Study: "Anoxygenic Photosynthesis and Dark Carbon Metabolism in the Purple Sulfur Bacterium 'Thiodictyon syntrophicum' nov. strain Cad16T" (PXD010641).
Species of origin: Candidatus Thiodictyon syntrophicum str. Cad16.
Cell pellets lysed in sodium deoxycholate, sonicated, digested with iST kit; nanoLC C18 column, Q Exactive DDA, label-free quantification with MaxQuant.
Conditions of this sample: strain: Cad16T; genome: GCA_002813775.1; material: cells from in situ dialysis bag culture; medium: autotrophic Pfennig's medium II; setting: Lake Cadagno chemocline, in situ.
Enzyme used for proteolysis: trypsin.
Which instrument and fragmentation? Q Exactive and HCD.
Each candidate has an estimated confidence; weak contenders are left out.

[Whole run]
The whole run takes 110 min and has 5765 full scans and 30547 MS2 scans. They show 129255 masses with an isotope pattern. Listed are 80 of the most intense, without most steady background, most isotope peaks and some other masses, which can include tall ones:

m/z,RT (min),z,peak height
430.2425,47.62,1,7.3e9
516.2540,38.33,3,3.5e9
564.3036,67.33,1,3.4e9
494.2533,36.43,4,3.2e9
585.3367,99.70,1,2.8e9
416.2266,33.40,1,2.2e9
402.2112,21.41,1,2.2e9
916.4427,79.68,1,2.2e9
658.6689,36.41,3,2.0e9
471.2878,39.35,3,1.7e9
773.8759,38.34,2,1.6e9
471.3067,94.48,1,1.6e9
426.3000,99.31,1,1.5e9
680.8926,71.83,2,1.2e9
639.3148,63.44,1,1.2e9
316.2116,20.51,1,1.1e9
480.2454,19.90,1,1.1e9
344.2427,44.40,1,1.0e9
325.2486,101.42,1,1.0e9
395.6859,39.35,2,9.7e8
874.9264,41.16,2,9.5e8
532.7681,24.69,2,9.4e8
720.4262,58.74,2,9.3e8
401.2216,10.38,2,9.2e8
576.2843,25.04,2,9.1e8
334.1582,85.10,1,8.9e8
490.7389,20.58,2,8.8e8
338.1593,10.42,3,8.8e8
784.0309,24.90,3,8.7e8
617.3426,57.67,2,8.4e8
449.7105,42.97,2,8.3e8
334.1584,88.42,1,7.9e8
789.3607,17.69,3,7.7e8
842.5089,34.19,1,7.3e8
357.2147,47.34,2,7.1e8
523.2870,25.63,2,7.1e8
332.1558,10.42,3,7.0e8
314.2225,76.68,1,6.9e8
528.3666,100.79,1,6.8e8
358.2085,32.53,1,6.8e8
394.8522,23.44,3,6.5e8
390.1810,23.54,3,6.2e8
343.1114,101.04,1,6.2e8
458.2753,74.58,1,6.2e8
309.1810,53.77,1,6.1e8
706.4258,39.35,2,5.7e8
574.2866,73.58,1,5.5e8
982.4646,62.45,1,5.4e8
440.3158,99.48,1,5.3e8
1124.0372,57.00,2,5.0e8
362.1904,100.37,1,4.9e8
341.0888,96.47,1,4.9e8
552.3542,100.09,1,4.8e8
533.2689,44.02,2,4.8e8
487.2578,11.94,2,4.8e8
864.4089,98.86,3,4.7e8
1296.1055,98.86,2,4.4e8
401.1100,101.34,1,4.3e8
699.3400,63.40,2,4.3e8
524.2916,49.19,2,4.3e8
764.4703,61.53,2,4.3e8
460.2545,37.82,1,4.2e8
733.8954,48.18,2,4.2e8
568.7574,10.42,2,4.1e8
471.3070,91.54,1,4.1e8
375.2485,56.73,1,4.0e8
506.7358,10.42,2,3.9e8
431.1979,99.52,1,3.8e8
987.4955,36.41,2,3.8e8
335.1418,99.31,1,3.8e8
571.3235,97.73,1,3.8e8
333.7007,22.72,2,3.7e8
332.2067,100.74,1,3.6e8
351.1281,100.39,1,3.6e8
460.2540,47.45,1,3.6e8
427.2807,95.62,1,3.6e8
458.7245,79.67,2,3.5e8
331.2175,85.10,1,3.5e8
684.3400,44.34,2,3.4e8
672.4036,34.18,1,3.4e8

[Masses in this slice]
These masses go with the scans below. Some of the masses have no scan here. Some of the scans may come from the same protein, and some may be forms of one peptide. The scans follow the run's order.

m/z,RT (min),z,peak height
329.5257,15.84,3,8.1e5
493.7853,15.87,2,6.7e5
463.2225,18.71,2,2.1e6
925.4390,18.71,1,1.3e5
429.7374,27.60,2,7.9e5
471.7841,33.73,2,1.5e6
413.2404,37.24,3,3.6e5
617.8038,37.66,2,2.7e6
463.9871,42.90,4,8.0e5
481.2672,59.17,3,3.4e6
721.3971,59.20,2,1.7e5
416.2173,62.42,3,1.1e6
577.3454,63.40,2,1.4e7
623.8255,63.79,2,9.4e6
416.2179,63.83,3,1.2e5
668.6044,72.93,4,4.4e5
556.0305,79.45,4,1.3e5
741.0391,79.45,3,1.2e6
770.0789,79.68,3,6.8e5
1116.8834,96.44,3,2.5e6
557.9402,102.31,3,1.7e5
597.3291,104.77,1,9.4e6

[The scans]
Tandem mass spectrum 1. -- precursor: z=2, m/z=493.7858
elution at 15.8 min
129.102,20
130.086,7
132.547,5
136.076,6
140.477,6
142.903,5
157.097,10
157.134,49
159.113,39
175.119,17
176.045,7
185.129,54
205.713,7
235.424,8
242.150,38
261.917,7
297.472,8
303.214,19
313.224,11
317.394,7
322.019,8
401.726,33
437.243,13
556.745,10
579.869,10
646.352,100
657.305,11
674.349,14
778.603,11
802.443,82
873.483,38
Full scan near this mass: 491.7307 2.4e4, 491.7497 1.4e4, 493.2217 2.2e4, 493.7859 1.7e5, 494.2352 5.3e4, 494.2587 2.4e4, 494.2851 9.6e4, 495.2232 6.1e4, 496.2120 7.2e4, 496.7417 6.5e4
Proposed peptide: LAGVEVDRK, probability 0.98
Source protein: Large ribosomal subunit protein bL20 (rplT, A0A2K8UDK9, Candidatus Thiodictyon)
Peak annotations:
- y1-18, 129.102
- y1-17, 130.086
- internal GV, 157.097
- a2, 157.134
- b2, 185.129
- b3, 242.150
- y2, 303.214
- y7^2, 401.726
- y8^2, 437.243
- y5, 646.352
- y7, 802.443
- y8, 873.483

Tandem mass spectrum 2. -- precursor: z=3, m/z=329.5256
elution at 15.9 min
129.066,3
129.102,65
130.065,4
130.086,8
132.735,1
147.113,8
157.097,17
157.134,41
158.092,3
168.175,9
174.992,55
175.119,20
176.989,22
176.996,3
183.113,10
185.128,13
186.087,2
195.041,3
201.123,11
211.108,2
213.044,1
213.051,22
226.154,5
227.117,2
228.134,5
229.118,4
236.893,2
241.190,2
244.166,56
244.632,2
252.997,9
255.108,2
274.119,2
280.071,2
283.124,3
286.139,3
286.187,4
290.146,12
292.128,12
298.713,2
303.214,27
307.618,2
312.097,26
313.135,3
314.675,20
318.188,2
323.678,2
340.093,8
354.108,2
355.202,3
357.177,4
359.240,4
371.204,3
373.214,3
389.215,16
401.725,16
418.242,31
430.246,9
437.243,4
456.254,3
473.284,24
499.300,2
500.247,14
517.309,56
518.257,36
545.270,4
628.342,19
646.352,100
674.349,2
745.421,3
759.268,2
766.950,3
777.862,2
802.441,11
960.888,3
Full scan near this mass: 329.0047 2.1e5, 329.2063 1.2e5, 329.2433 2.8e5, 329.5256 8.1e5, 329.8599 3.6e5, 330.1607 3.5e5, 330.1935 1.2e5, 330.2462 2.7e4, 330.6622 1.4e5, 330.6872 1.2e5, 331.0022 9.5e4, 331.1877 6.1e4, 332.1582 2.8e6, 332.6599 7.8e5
Same neutral mass as scan 1, in a different charge state and at about the same time. The peaks in common include scan 1's b2, y2, y5, y7, y7^2 and y8^2.
Proposed peptide: LAGVEVDRK, probability 0.99
Source protein: Large ribosomal subunit protein bL20 (rplT, A0A2K8UDK9, Candidatus Thiodictyon)
Peak annotations:
- y1-18, 129.102
- y1-17, 130.086
- y1, 147.113
- a2, 157.134
- b2, 185.128
- internal AGV, 228.134
- internal GVE, 286.139
- y2-17, 286.187
- y2, 303.214
- y5-18^2, 314.675
- y5^2, 323.678
- internal AGVE, 357.177
- internal VDR, 371.204
- y6^2, 373.214
- y7^2, 401.725
- y3, 418.242
- y8^2, 437.243
- y4-18, 499.300
- internal EVDR, 500.247
- y4, 517.309
- y5-18, 628.342
- y5, 646.352
- y6, 745.421
- y7, 802.441

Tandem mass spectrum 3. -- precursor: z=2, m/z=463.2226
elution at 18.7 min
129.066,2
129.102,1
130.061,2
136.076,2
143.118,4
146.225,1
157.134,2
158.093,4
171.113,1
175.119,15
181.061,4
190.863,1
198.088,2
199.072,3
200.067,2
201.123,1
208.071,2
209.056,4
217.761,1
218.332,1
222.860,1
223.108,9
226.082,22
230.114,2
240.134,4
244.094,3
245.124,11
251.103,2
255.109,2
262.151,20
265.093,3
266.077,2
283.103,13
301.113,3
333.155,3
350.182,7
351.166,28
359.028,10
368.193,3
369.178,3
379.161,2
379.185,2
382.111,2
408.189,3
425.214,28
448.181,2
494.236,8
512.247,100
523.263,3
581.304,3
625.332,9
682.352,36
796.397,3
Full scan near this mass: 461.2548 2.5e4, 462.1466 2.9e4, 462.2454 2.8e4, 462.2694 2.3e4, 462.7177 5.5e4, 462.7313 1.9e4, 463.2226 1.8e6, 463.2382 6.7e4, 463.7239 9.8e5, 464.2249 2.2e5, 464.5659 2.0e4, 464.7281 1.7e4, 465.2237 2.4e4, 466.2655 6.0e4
Proposed peptide: ENGLSYSR, probability 0.99
Source protein: Large ribosomal subunit protein bL20 (rplT, A0A2K8UDK9, Candidatus Thiodictyon)
Peak annotations:
- imm(Y), 136.076
- internal GL-28, 143.118
- y1-17, 158.093
- internal GL, 171.113
- y1, 175.119
- internal LS, 201.123
- internal SY-28, 223.108
- b2-18, 226.082
- b2, 244.094
- y2-17, 245.124
- internal SY, 251.103
- y2, 262.151
- b3-18, 283.103
- b3, 301.113
- y3-17, 408.189
- y3, 425.214
- y4-18, 494.236
- y4, 512.247
- y5, 625.332
- y6, 682.352
- y7, 796.397

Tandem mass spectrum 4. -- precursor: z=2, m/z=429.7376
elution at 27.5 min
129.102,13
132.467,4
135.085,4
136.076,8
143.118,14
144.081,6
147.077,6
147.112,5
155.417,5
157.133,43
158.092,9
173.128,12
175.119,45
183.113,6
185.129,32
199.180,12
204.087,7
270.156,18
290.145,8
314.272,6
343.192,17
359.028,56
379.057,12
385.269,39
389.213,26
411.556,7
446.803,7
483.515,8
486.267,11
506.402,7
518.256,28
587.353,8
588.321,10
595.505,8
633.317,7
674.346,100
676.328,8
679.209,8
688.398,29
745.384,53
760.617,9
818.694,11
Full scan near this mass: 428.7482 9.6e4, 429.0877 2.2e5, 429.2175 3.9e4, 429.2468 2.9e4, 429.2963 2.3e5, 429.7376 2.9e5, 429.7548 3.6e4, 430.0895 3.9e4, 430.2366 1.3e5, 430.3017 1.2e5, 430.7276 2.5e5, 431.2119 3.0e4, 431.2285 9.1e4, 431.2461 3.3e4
Relative to scan 2, the neutral mass is about 128.09 Da lighter. The peaks in common include scan 2's b2. Moved by the same mass: scan 2's y2 to 175.119 (y1 here), y3 to 290.145 (y2 here), y4 to 389.213 (y3 here), y5 to 518.256 (y4 here), y7 to 674.346 (y6 here).
Proposed peptide: LAGVEVDR, probability 0.99
Source protein: Large ribosomal subunit protein bL20 (rplT, A0A2K8UDK9, Candidatus Thiodictyon)
Peak annotations:
- a2, 157.133
- y1-17, 158.092
- y1, 175.119
- b2, 185.129
- y2, 290.145
- y3, 389.213
- y4, 518.256
- y6, 674.346
- y7, 745.384

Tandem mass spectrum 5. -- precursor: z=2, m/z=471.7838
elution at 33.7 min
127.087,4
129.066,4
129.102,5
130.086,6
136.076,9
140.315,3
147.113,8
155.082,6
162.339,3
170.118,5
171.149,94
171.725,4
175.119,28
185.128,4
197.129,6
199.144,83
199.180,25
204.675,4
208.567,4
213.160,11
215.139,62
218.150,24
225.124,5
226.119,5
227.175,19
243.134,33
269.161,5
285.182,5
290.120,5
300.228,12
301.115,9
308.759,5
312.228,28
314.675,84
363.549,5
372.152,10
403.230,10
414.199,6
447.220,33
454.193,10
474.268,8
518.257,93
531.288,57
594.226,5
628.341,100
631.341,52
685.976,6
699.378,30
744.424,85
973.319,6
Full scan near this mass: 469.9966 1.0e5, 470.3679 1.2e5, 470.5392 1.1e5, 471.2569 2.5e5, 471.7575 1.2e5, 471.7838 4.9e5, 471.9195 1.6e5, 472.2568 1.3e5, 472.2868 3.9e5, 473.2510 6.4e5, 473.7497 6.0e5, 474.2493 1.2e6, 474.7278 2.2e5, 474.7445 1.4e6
Proposed peptide: VVLIAGGDAK, probability 0.99
Source protein: UDP-N-acetylmuramoylalanine--D-glutamate ligase (murD, A0A2K8U3F9, Candidatus Thiodictyon)
Peak annotations:
- internal AG, 129.066
- y1-18, 129.102
- y1-17, 130.086
- y1, 147.113
- a2, 171.149
- internal IA, 185.128
- b2, 199.144
- internal LI-28, 199.180
- internal VL, 213.160
- y2, 218.150
- internal LI, 227.175
- internal AGGD, 301.115
- b3, 312.228
- y5, 447.220
- y6, 518.257
- y7, 631.341
- y8, 744.424

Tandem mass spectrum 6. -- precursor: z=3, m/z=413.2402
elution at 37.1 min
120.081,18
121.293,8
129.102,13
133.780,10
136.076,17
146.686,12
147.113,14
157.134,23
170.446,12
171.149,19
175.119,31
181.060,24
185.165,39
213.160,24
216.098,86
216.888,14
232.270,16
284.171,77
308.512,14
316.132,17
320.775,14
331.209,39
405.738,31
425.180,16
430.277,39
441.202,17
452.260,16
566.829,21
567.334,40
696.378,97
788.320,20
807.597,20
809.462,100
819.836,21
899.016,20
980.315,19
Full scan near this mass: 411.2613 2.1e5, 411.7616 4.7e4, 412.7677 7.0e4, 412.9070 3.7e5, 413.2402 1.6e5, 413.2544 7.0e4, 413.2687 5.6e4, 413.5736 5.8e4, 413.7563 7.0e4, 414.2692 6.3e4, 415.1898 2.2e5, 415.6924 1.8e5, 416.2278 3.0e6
Proposed peptide: SQLVLEHVGVR isolated at M+1, probability 0.99
Source protein: UDP-N-acetylmuramoylalanine--D-glutamate ligase (murD, A0A2K8U3F9, Candidatus Thiodictyon)
Peak annotations:
- y1, 175.119
- internal LV-28, 185.165
- internal LV, 213.160
- b2, 216.098
- y5^2, 284.171
- y3, 331.209
- y4, 430.277
- y10-17^2, 566.829
- y5, 567.334
- y6, 696.378
- y7, 809.462

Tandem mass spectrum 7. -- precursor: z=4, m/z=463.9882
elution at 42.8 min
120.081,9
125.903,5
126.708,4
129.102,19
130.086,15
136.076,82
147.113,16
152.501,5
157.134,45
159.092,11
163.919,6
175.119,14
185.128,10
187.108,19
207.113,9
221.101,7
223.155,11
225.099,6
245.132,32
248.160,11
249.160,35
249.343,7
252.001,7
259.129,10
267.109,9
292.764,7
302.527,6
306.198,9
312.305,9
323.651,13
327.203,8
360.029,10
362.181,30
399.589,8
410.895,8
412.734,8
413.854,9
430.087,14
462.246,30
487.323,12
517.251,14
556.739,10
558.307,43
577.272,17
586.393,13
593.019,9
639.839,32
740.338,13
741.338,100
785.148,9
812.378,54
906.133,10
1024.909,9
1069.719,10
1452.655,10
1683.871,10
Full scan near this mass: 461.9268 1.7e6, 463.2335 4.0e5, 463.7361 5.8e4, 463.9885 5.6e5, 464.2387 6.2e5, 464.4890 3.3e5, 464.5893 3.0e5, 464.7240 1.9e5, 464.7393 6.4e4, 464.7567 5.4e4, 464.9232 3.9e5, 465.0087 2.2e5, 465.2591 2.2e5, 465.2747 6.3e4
Proposed peptide: HLEHESFYSHVLNLK, probability 0.90
Source protein: Large ribosomal subunit protein bL25 (rplY, A0A2K8UFH1, Candidatus Thiodictyon)
Peak annotations:
- imm(F), 120.081
- y1-18, 129.102
- y1-17, 130.086
- imm(Y), 136.076
- y1, 147.113
- a2, 223.155
- b4^2, 259.129
- b5^2, 323.651
- internal VLN, 327.203
- b3-18, 362.181
- y4, 487.323
- b4, 517.251
- b9-18^2, 556.739
- y5, 586.393

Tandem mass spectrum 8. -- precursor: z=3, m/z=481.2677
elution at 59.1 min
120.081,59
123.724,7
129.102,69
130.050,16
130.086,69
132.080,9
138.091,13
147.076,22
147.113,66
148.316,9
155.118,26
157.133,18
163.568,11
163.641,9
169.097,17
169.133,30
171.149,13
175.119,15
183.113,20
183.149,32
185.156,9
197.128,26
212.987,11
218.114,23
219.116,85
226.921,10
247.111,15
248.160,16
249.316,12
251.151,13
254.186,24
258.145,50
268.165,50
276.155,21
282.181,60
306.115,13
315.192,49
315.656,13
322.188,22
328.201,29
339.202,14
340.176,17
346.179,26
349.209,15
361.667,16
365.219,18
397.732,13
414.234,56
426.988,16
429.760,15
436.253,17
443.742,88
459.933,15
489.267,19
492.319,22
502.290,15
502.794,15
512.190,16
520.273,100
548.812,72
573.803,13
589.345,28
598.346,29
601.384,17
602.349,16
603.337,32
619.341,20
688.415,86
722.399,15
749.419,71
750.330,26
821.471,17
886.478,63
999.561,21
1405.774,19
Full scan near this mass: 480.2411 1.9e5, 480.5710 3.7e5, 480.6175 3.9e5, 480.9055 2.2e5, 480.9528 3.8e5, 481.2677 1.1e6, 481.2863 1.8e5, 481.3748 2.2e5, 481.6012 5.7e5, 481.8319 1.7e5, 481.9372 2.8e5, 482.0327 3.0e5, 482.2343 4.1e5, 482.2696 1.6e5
Proposed peptide: M[Oxidation]VVPLHFLNVEK, probability 0.99
Source protein: Large ribosomal subunit protein bL25 (rplY, A0A2K8UFH1, Candidatus Thiodictyon)
Peak annotations:
- imm(F), 120.081
- y1-18, 129.102
- y1-17, 130.086
- y1, 147.113
- b2-64, 183.113
- a2, 219.116
- b2, 247.111
- y2-18, 258.145
- y2, 276.155
- b3-64, 282.181
- b3, 346.179
- y7^2, 443.742
- parent-64^3, 459.933
- y4, 489.267
- b5-64, 492.319
- y9^2, 548.812
- y10-18^2, 589.345
- y10^2, 598.346
- y5, 602.349
- internal PLHFLN, 722.399
- y6, 749.419
- y7, 886.478
- y8, 999.561

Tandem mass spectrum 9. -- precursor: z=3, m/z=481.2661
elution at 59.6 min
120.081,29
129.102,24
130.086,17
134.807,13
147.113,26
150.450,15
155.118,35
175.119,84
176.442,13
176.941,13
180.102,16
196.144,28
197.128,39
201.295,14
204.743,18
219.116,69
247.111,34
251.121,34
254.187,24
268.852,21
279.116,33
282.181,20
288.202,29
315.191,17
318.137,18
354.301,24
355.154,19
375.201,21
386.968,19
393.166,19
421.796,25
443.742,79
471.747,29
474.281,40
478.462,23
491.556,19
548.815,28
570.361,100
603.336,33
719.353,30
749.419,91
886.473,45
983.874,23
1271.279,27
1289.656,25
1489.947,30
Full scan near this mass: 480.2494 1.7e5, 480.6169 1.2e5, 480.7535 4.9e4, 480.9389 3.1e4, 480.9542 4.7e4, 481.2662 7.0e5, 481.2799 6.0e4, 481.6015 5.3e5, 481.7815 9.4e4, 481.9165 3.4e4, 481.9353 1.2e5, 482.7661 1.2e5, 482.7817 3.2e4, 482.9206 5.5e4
The same precursor as scan 8. The peaks in common include scan 8's b2, y1, y6, y7, y7^2 and y9^2.
Proposed peptide: M[Oxidation]VVPLHFLNVEK, probability 0.90
Source protein: Large ribosomal subunit protein bL25 (rplY, A0A2K8UFH1, Candidatus Thiodictyon)
Peak annotations:
- imm(F), 120.081
- y1-18, 129.102
- y1-17, 130.086
- y1, 147.113
- a2, 219.116
- b2, 247.111
- b3-64, 282.181
- internal FLN, 375.201
- y7^2, 443.742
- y9^2, 548.815
- y6, 749.419
- y7, 886.473

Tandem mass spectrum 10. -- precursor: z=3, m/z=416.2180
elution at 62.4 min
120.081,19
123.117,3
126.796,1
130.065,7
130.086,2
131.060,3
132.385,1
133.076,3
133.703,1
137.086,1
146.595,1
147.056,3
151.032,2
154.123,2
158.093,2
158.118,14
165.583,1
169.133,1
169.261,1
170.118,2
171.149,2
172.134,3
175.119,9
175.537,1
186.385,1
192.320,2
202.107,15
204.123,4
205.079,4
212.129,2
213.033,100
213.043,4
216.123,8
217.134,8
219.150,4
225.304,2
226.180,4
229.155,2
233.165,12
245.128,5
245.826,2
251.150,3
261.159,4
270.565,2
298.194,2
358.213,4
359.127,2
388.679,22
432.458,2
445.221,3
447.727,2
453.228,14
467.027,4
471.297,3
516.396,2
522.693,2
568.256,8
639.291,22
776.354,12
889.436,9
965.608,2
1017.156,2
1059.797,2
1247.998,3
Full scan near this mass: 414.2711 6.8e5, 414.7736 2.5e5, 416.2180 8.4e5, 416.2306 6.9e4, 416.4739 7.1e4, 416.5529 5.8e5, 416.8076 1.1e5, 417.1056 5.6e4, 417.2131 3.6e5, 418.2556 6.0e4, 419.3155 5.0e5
Proposed peptide: PFILHADFMR, probability 0.99
Source protein: Large ribosomal subunit protein bL25 (rplY, A0A2K8UFH1, Candidatus Thiodictyon)
Peak annotations:
- imm(F), 120.081
- y1-17, 158.093
- y1, 175.119
- a2, 217.134
- b2, 245.128
- b3, 358.213
- y6^2, 388.679
- y7^2, 445.221
- y3, 453.228
- b4, 471.297
- y4, 568.256
- y5, 639.291
- y6, 776.354
- y7, 889.436

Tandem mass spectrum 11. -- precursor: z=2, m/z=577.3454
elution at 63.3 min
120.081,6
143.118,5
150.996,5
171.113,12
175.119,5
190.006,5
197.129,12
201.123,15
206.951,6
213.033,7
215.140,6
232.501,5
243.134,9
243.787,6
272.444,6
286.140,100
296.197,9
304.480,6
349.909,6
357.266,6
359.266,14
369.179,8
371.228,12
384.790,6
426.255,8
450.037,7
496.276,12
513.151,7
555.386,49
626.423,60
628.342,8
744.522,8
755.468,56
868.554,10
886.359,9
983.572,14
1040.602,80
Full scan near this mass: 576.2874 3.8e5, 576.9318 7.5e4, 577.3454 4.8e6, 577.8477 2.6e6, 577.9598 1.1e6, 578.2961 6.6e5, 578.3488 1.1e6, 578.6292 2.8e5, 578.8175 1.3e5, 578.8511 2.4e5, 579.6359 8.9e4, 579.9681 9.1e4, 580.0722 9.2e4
Proposed peptide: IGDLEAPVVLK, probability 0.99
Source protein: Large ribosomal subunit protein bL25 (rplY, A0A2K8UFH1, Candidatus Thiodictyon)
Peak annotations:
- a2, 143.118
- b2, 171.113
- internal PV, 197.129
- internal LE-28, 215.140
- internal LE, 243.134
- b3, 286.140
- internal PVV, 296.197
- y3, 359.266
- y5, 555.386
- y6, 626.423
- y7, 755.468
- y8, 868.554
- y9, 983.572
- y10, 1040.602

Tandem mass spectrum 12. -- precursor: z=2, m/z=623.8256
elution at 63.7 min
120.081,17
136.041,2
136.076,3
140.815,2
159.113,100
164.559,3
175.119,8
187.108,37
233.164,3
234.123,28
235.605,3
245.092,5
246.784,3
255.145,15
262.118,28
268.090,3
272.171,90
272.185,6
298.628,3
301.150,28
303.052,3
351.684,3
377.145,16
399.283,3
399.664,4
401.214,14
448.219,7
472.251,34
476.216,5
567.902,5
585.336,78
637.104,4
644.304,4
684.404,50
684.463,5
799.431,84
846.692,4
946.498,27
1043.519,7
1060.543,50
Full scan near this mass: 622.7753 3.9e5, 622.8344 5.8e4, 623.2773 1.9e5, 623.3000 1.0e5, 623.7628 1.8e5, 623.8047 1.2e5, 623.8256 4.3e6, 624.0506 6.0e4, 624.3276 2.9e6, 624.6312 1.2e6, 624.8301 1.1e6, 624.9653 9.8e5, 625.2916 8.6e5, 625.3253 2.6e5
Proposed peptide: SVNFDVLAEPR, probability 0.99
Source protein: Large ribosomal subunit protein bL25 (rplY, A0A2K8UFH1, Candidatus Thiodictyon)
Peak annotations:
- imm(F), 120.081
- a2, 159.113
- y1, 175.119
- b2, 187.108
- internal NF-28, 234.123
- y2-17, 255.145
- internal NF, 262.118
- y2, 272.171
- b3, 301.150
- internal NFD, 377.145
- y3, 401.214
- b4, 448.219
- y4, 472.251
- internal VNFD, 476.216
- y5, 585.336
- b6-18, 644.304
- y6, 684.404
- y7, 799.431
- y8, 946.498
- y9-17, 1043.519
- y9, 1060.543

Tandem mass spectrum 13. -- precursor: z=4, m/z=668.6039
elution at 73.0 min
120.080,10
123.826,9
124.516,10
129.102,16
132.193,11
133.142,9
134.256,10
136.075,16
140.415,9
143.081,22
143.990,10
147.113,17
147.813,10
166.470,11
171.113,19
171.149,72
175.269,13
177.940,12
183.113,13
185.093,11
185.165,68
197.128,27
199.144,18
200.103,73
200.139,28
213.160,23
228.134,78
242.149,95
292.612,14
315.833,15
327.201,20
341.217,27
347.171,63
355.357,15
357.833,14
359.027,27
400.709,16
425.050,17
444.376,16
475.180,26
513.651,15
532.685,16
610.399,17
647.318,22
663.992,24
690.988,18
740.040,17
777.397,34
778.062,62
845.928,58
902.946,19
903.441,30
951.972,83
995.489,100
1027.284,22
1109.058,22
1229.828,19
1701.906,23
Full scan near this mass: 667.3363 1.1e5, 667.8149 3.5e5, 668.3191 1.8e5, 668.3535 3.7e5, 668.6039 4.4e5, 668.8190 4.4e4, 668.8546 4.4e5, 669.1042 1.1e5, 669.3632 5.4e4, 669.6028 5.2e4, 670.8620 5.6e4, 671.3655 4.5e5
Proposed peptide: AAVVLNISPDHLDRYPDLAAYSAAK isolated at M+1, probability 0.90
Source protein: UDP-N-acetylmuramoylalanine--D-glutamate ligase (murD, A0A2K8U3F9, Candidatus Thiodictyon)
Peak annotations:
- y1-18, 129.102
- imm(Y), 136.075
- b2, 143.081
- y1, 147.113
- y2-18, 200.139
- b3, 242.149
- internal VLN, 327.201
- b4, 341.217
- y18^3, 663.992
- y14^2, 777.397
- y15^2, 845.928
- y16^2, 903.441
- y17^2, 951.972
- y18^2, 995.489
- y20^2, 1109.058

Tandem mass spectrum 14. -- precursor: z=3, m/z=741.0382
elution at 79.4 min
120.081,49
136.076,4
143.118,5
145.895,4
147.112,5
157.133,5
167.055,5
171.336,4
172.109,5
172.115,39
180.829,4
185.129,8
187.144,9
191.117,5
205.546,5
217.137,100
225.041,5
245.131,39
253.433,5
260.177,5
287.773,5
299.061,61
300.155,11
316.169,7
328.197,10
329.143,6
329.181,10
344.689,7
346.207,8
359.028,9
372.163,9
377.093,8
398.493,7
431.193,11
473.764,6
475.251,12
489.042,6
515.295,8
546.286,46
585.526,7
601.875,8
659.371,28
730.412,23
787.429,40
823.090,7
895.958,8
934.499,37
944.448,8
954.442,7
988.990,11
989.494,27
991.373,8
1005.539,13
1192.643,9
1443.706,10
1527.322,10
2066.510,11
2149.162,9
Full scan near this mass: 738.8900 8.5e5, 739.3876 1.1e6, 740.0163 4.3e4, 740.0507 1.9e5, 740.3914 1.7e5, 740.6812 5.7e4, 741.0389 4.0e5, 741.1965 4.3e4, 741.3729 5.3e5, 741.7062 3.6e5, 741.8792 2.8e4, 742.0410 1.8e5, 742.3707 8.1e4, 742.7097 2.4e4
Proposed peptide: MLADIAYHDSVAFGAIAEQAK, probability 0.99
Source protein: Large ribosomal subunit protein bL20 (rplT, A0A2K8UDK9, Candidatus Thiodictyon)
Peak annotations:
- imm(F), 120.081
- imm(Y), 136.076
- y1, 147.112
- internal LA-28, 157.133
- internal LA, 185.129
- a2, 217.137
- b2, 245.131
- internal LAD, 300.155
- b3, 316.169
- y3-18, 328.197
- internal AEQ, 329.143
- y3-17, 329.181
- y3, 346.207
- internal AYH, 372.163
- b4, 431.193
- y4, 475.251
- y5, 546.286
- y6, 659.371
- y7, 730.412
- y8, 787.429
- y17^2, 895.958
- y9, 934.499
- y19^2, 988.990
- y10, 1005.539
- y14, 1443.706

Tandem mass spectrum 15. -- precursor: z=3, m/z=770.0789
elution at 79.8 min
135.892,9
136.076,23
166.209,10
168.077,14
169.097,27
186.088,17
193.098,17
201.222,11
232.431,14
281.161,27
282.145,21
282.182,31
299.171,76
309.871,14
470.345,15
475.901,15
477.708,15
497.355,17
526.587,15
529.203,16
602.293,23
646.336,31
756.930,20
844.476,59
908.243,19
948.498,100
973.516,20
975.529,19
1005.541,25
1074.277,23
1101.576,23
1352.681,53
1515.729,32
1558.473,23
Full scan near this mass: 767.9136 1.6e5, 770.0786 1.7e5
Proposed peptide: QGLIPAIVYGGHQEPQMISLR isolated at M+1, probability 0.90
Source protein: Large ribosomal subunit protein bL25 (rplY, A0A2K8UFH1, Candidatus Thiodictyon)
Peak annotations:
- imm(Y), 136.076
- b2-18, 168.077
- internal PA, 169.097
- b2, 186.088
- b3-18, 281.161
- b3-17, 282.145
- internal IPA, 282.182
- b3, 299.171
- y7, 844.476
- y17^2, 948.498
- y8, 973.516
- y9, 1101.576
- y12, 1352.681
- y13, 1515.729

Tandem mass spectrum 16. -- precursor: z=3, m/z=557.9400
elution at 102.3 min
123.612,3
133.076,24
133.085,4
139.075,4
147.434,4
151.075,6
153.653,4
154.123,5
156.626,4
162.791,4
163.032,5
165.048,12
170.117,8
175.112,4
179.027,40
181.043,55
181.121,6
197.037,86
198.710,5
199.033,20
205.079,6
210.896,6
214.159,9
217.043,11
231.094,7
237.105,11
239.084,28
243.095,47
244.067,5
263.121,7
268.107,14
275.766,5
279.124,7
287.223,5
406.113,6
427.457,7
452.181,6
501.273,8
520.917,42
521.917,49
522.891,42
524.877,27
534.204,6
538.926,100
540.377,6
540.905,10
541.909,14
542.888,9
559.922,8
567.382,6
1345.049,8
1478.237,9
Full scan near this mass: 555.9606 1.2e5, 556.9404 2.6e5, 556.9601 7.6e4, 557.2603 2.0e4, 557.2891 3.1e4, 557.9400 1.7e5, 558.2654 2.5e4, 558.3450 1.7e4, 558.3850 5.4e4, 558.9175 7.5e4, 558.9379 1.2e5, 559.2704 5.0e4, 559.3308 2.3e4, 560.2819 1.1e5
Proposed peptide: unidentified

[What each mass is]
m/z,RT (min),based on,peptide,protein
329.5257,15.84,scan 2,LAGVEVDRK,rplT
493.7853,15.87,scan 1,LAGVEVDRK,rplT
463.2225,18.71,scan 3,ENGLSYSR,rplT
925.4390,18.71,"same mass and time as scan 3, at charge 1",ENGLSYSR,rplT
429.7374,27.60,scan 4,LAGVEVDR,rplT
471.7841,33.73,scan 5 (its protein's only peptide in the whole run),VVLIAGGDAK,murD (rests on one peptide)
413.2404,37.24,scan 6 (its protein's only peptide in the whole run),SQLVLEHVGVR isolated at M+1,murD (rests on one peptide)
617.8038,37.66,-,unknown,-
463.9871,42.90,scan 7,HLEHESFYSHVLNLK,rplY
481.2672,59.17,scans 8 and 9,M[Oxidation]VVPLHFLNVEK,rplY
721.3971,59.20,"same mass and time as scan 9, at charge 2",M[Oxidation]VVPLHFLNVEK,rplY
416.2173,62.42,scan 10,PFILHADFMR,rplY
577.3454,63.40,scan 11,IGDLEAPVVLK,rplY
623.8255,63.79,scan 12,SVNFDVLAEPR,rplY
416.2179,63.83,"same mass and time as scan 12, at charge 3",SVNFDVLAEPR,rplY
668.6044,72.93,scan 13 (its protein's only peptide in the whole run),AAVVLNISPDHLDRYPDLAAYSAAK isolated at M+1,murD (rests on one peptide)
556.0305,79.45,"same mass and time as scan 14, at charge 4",MLADIAYHDSVAFGAIAEQAK,rplT
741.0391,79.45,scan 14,MLADIAYHDSVAFGAIAEQAK,rplT
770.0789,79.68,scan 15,QGLIPAIVYGGHQEPQMISLR isolated at M+1,rplY
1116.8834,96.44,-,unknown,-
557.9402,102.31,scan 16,unknown,-
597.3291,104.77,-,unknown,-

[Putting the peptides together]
- Scans 1, 2, 3, 4 and 14: 4 peptides of Large ribosomal subunit protein bL20 (rplT, A0A2K8UDK9, Candidatus Thiodictyon). These scans cover residues 71-78 and 85-114 of its 119 residues.
- Scans 5, 6 and 13: 3 peptides of UDP-N-acetylmuramoylalanine--D-glutamate ligase (murD, A0A2K8U3F9, Candidatus Thiodictyon). These scans cover residues 184-208, 316-326 and 355-364 of its 459 residues.
- Scans 7, 8, 9, 10, 11, 12 and 15: 6 peptides of Large ribosomal subunit protein bL25 (rplY, A0A2K8UFH1, Candidatus Thiodictyon). These scans cover residues 2-12, 26-46, 53-78, 87-96 and 105-116 of its 204 residues.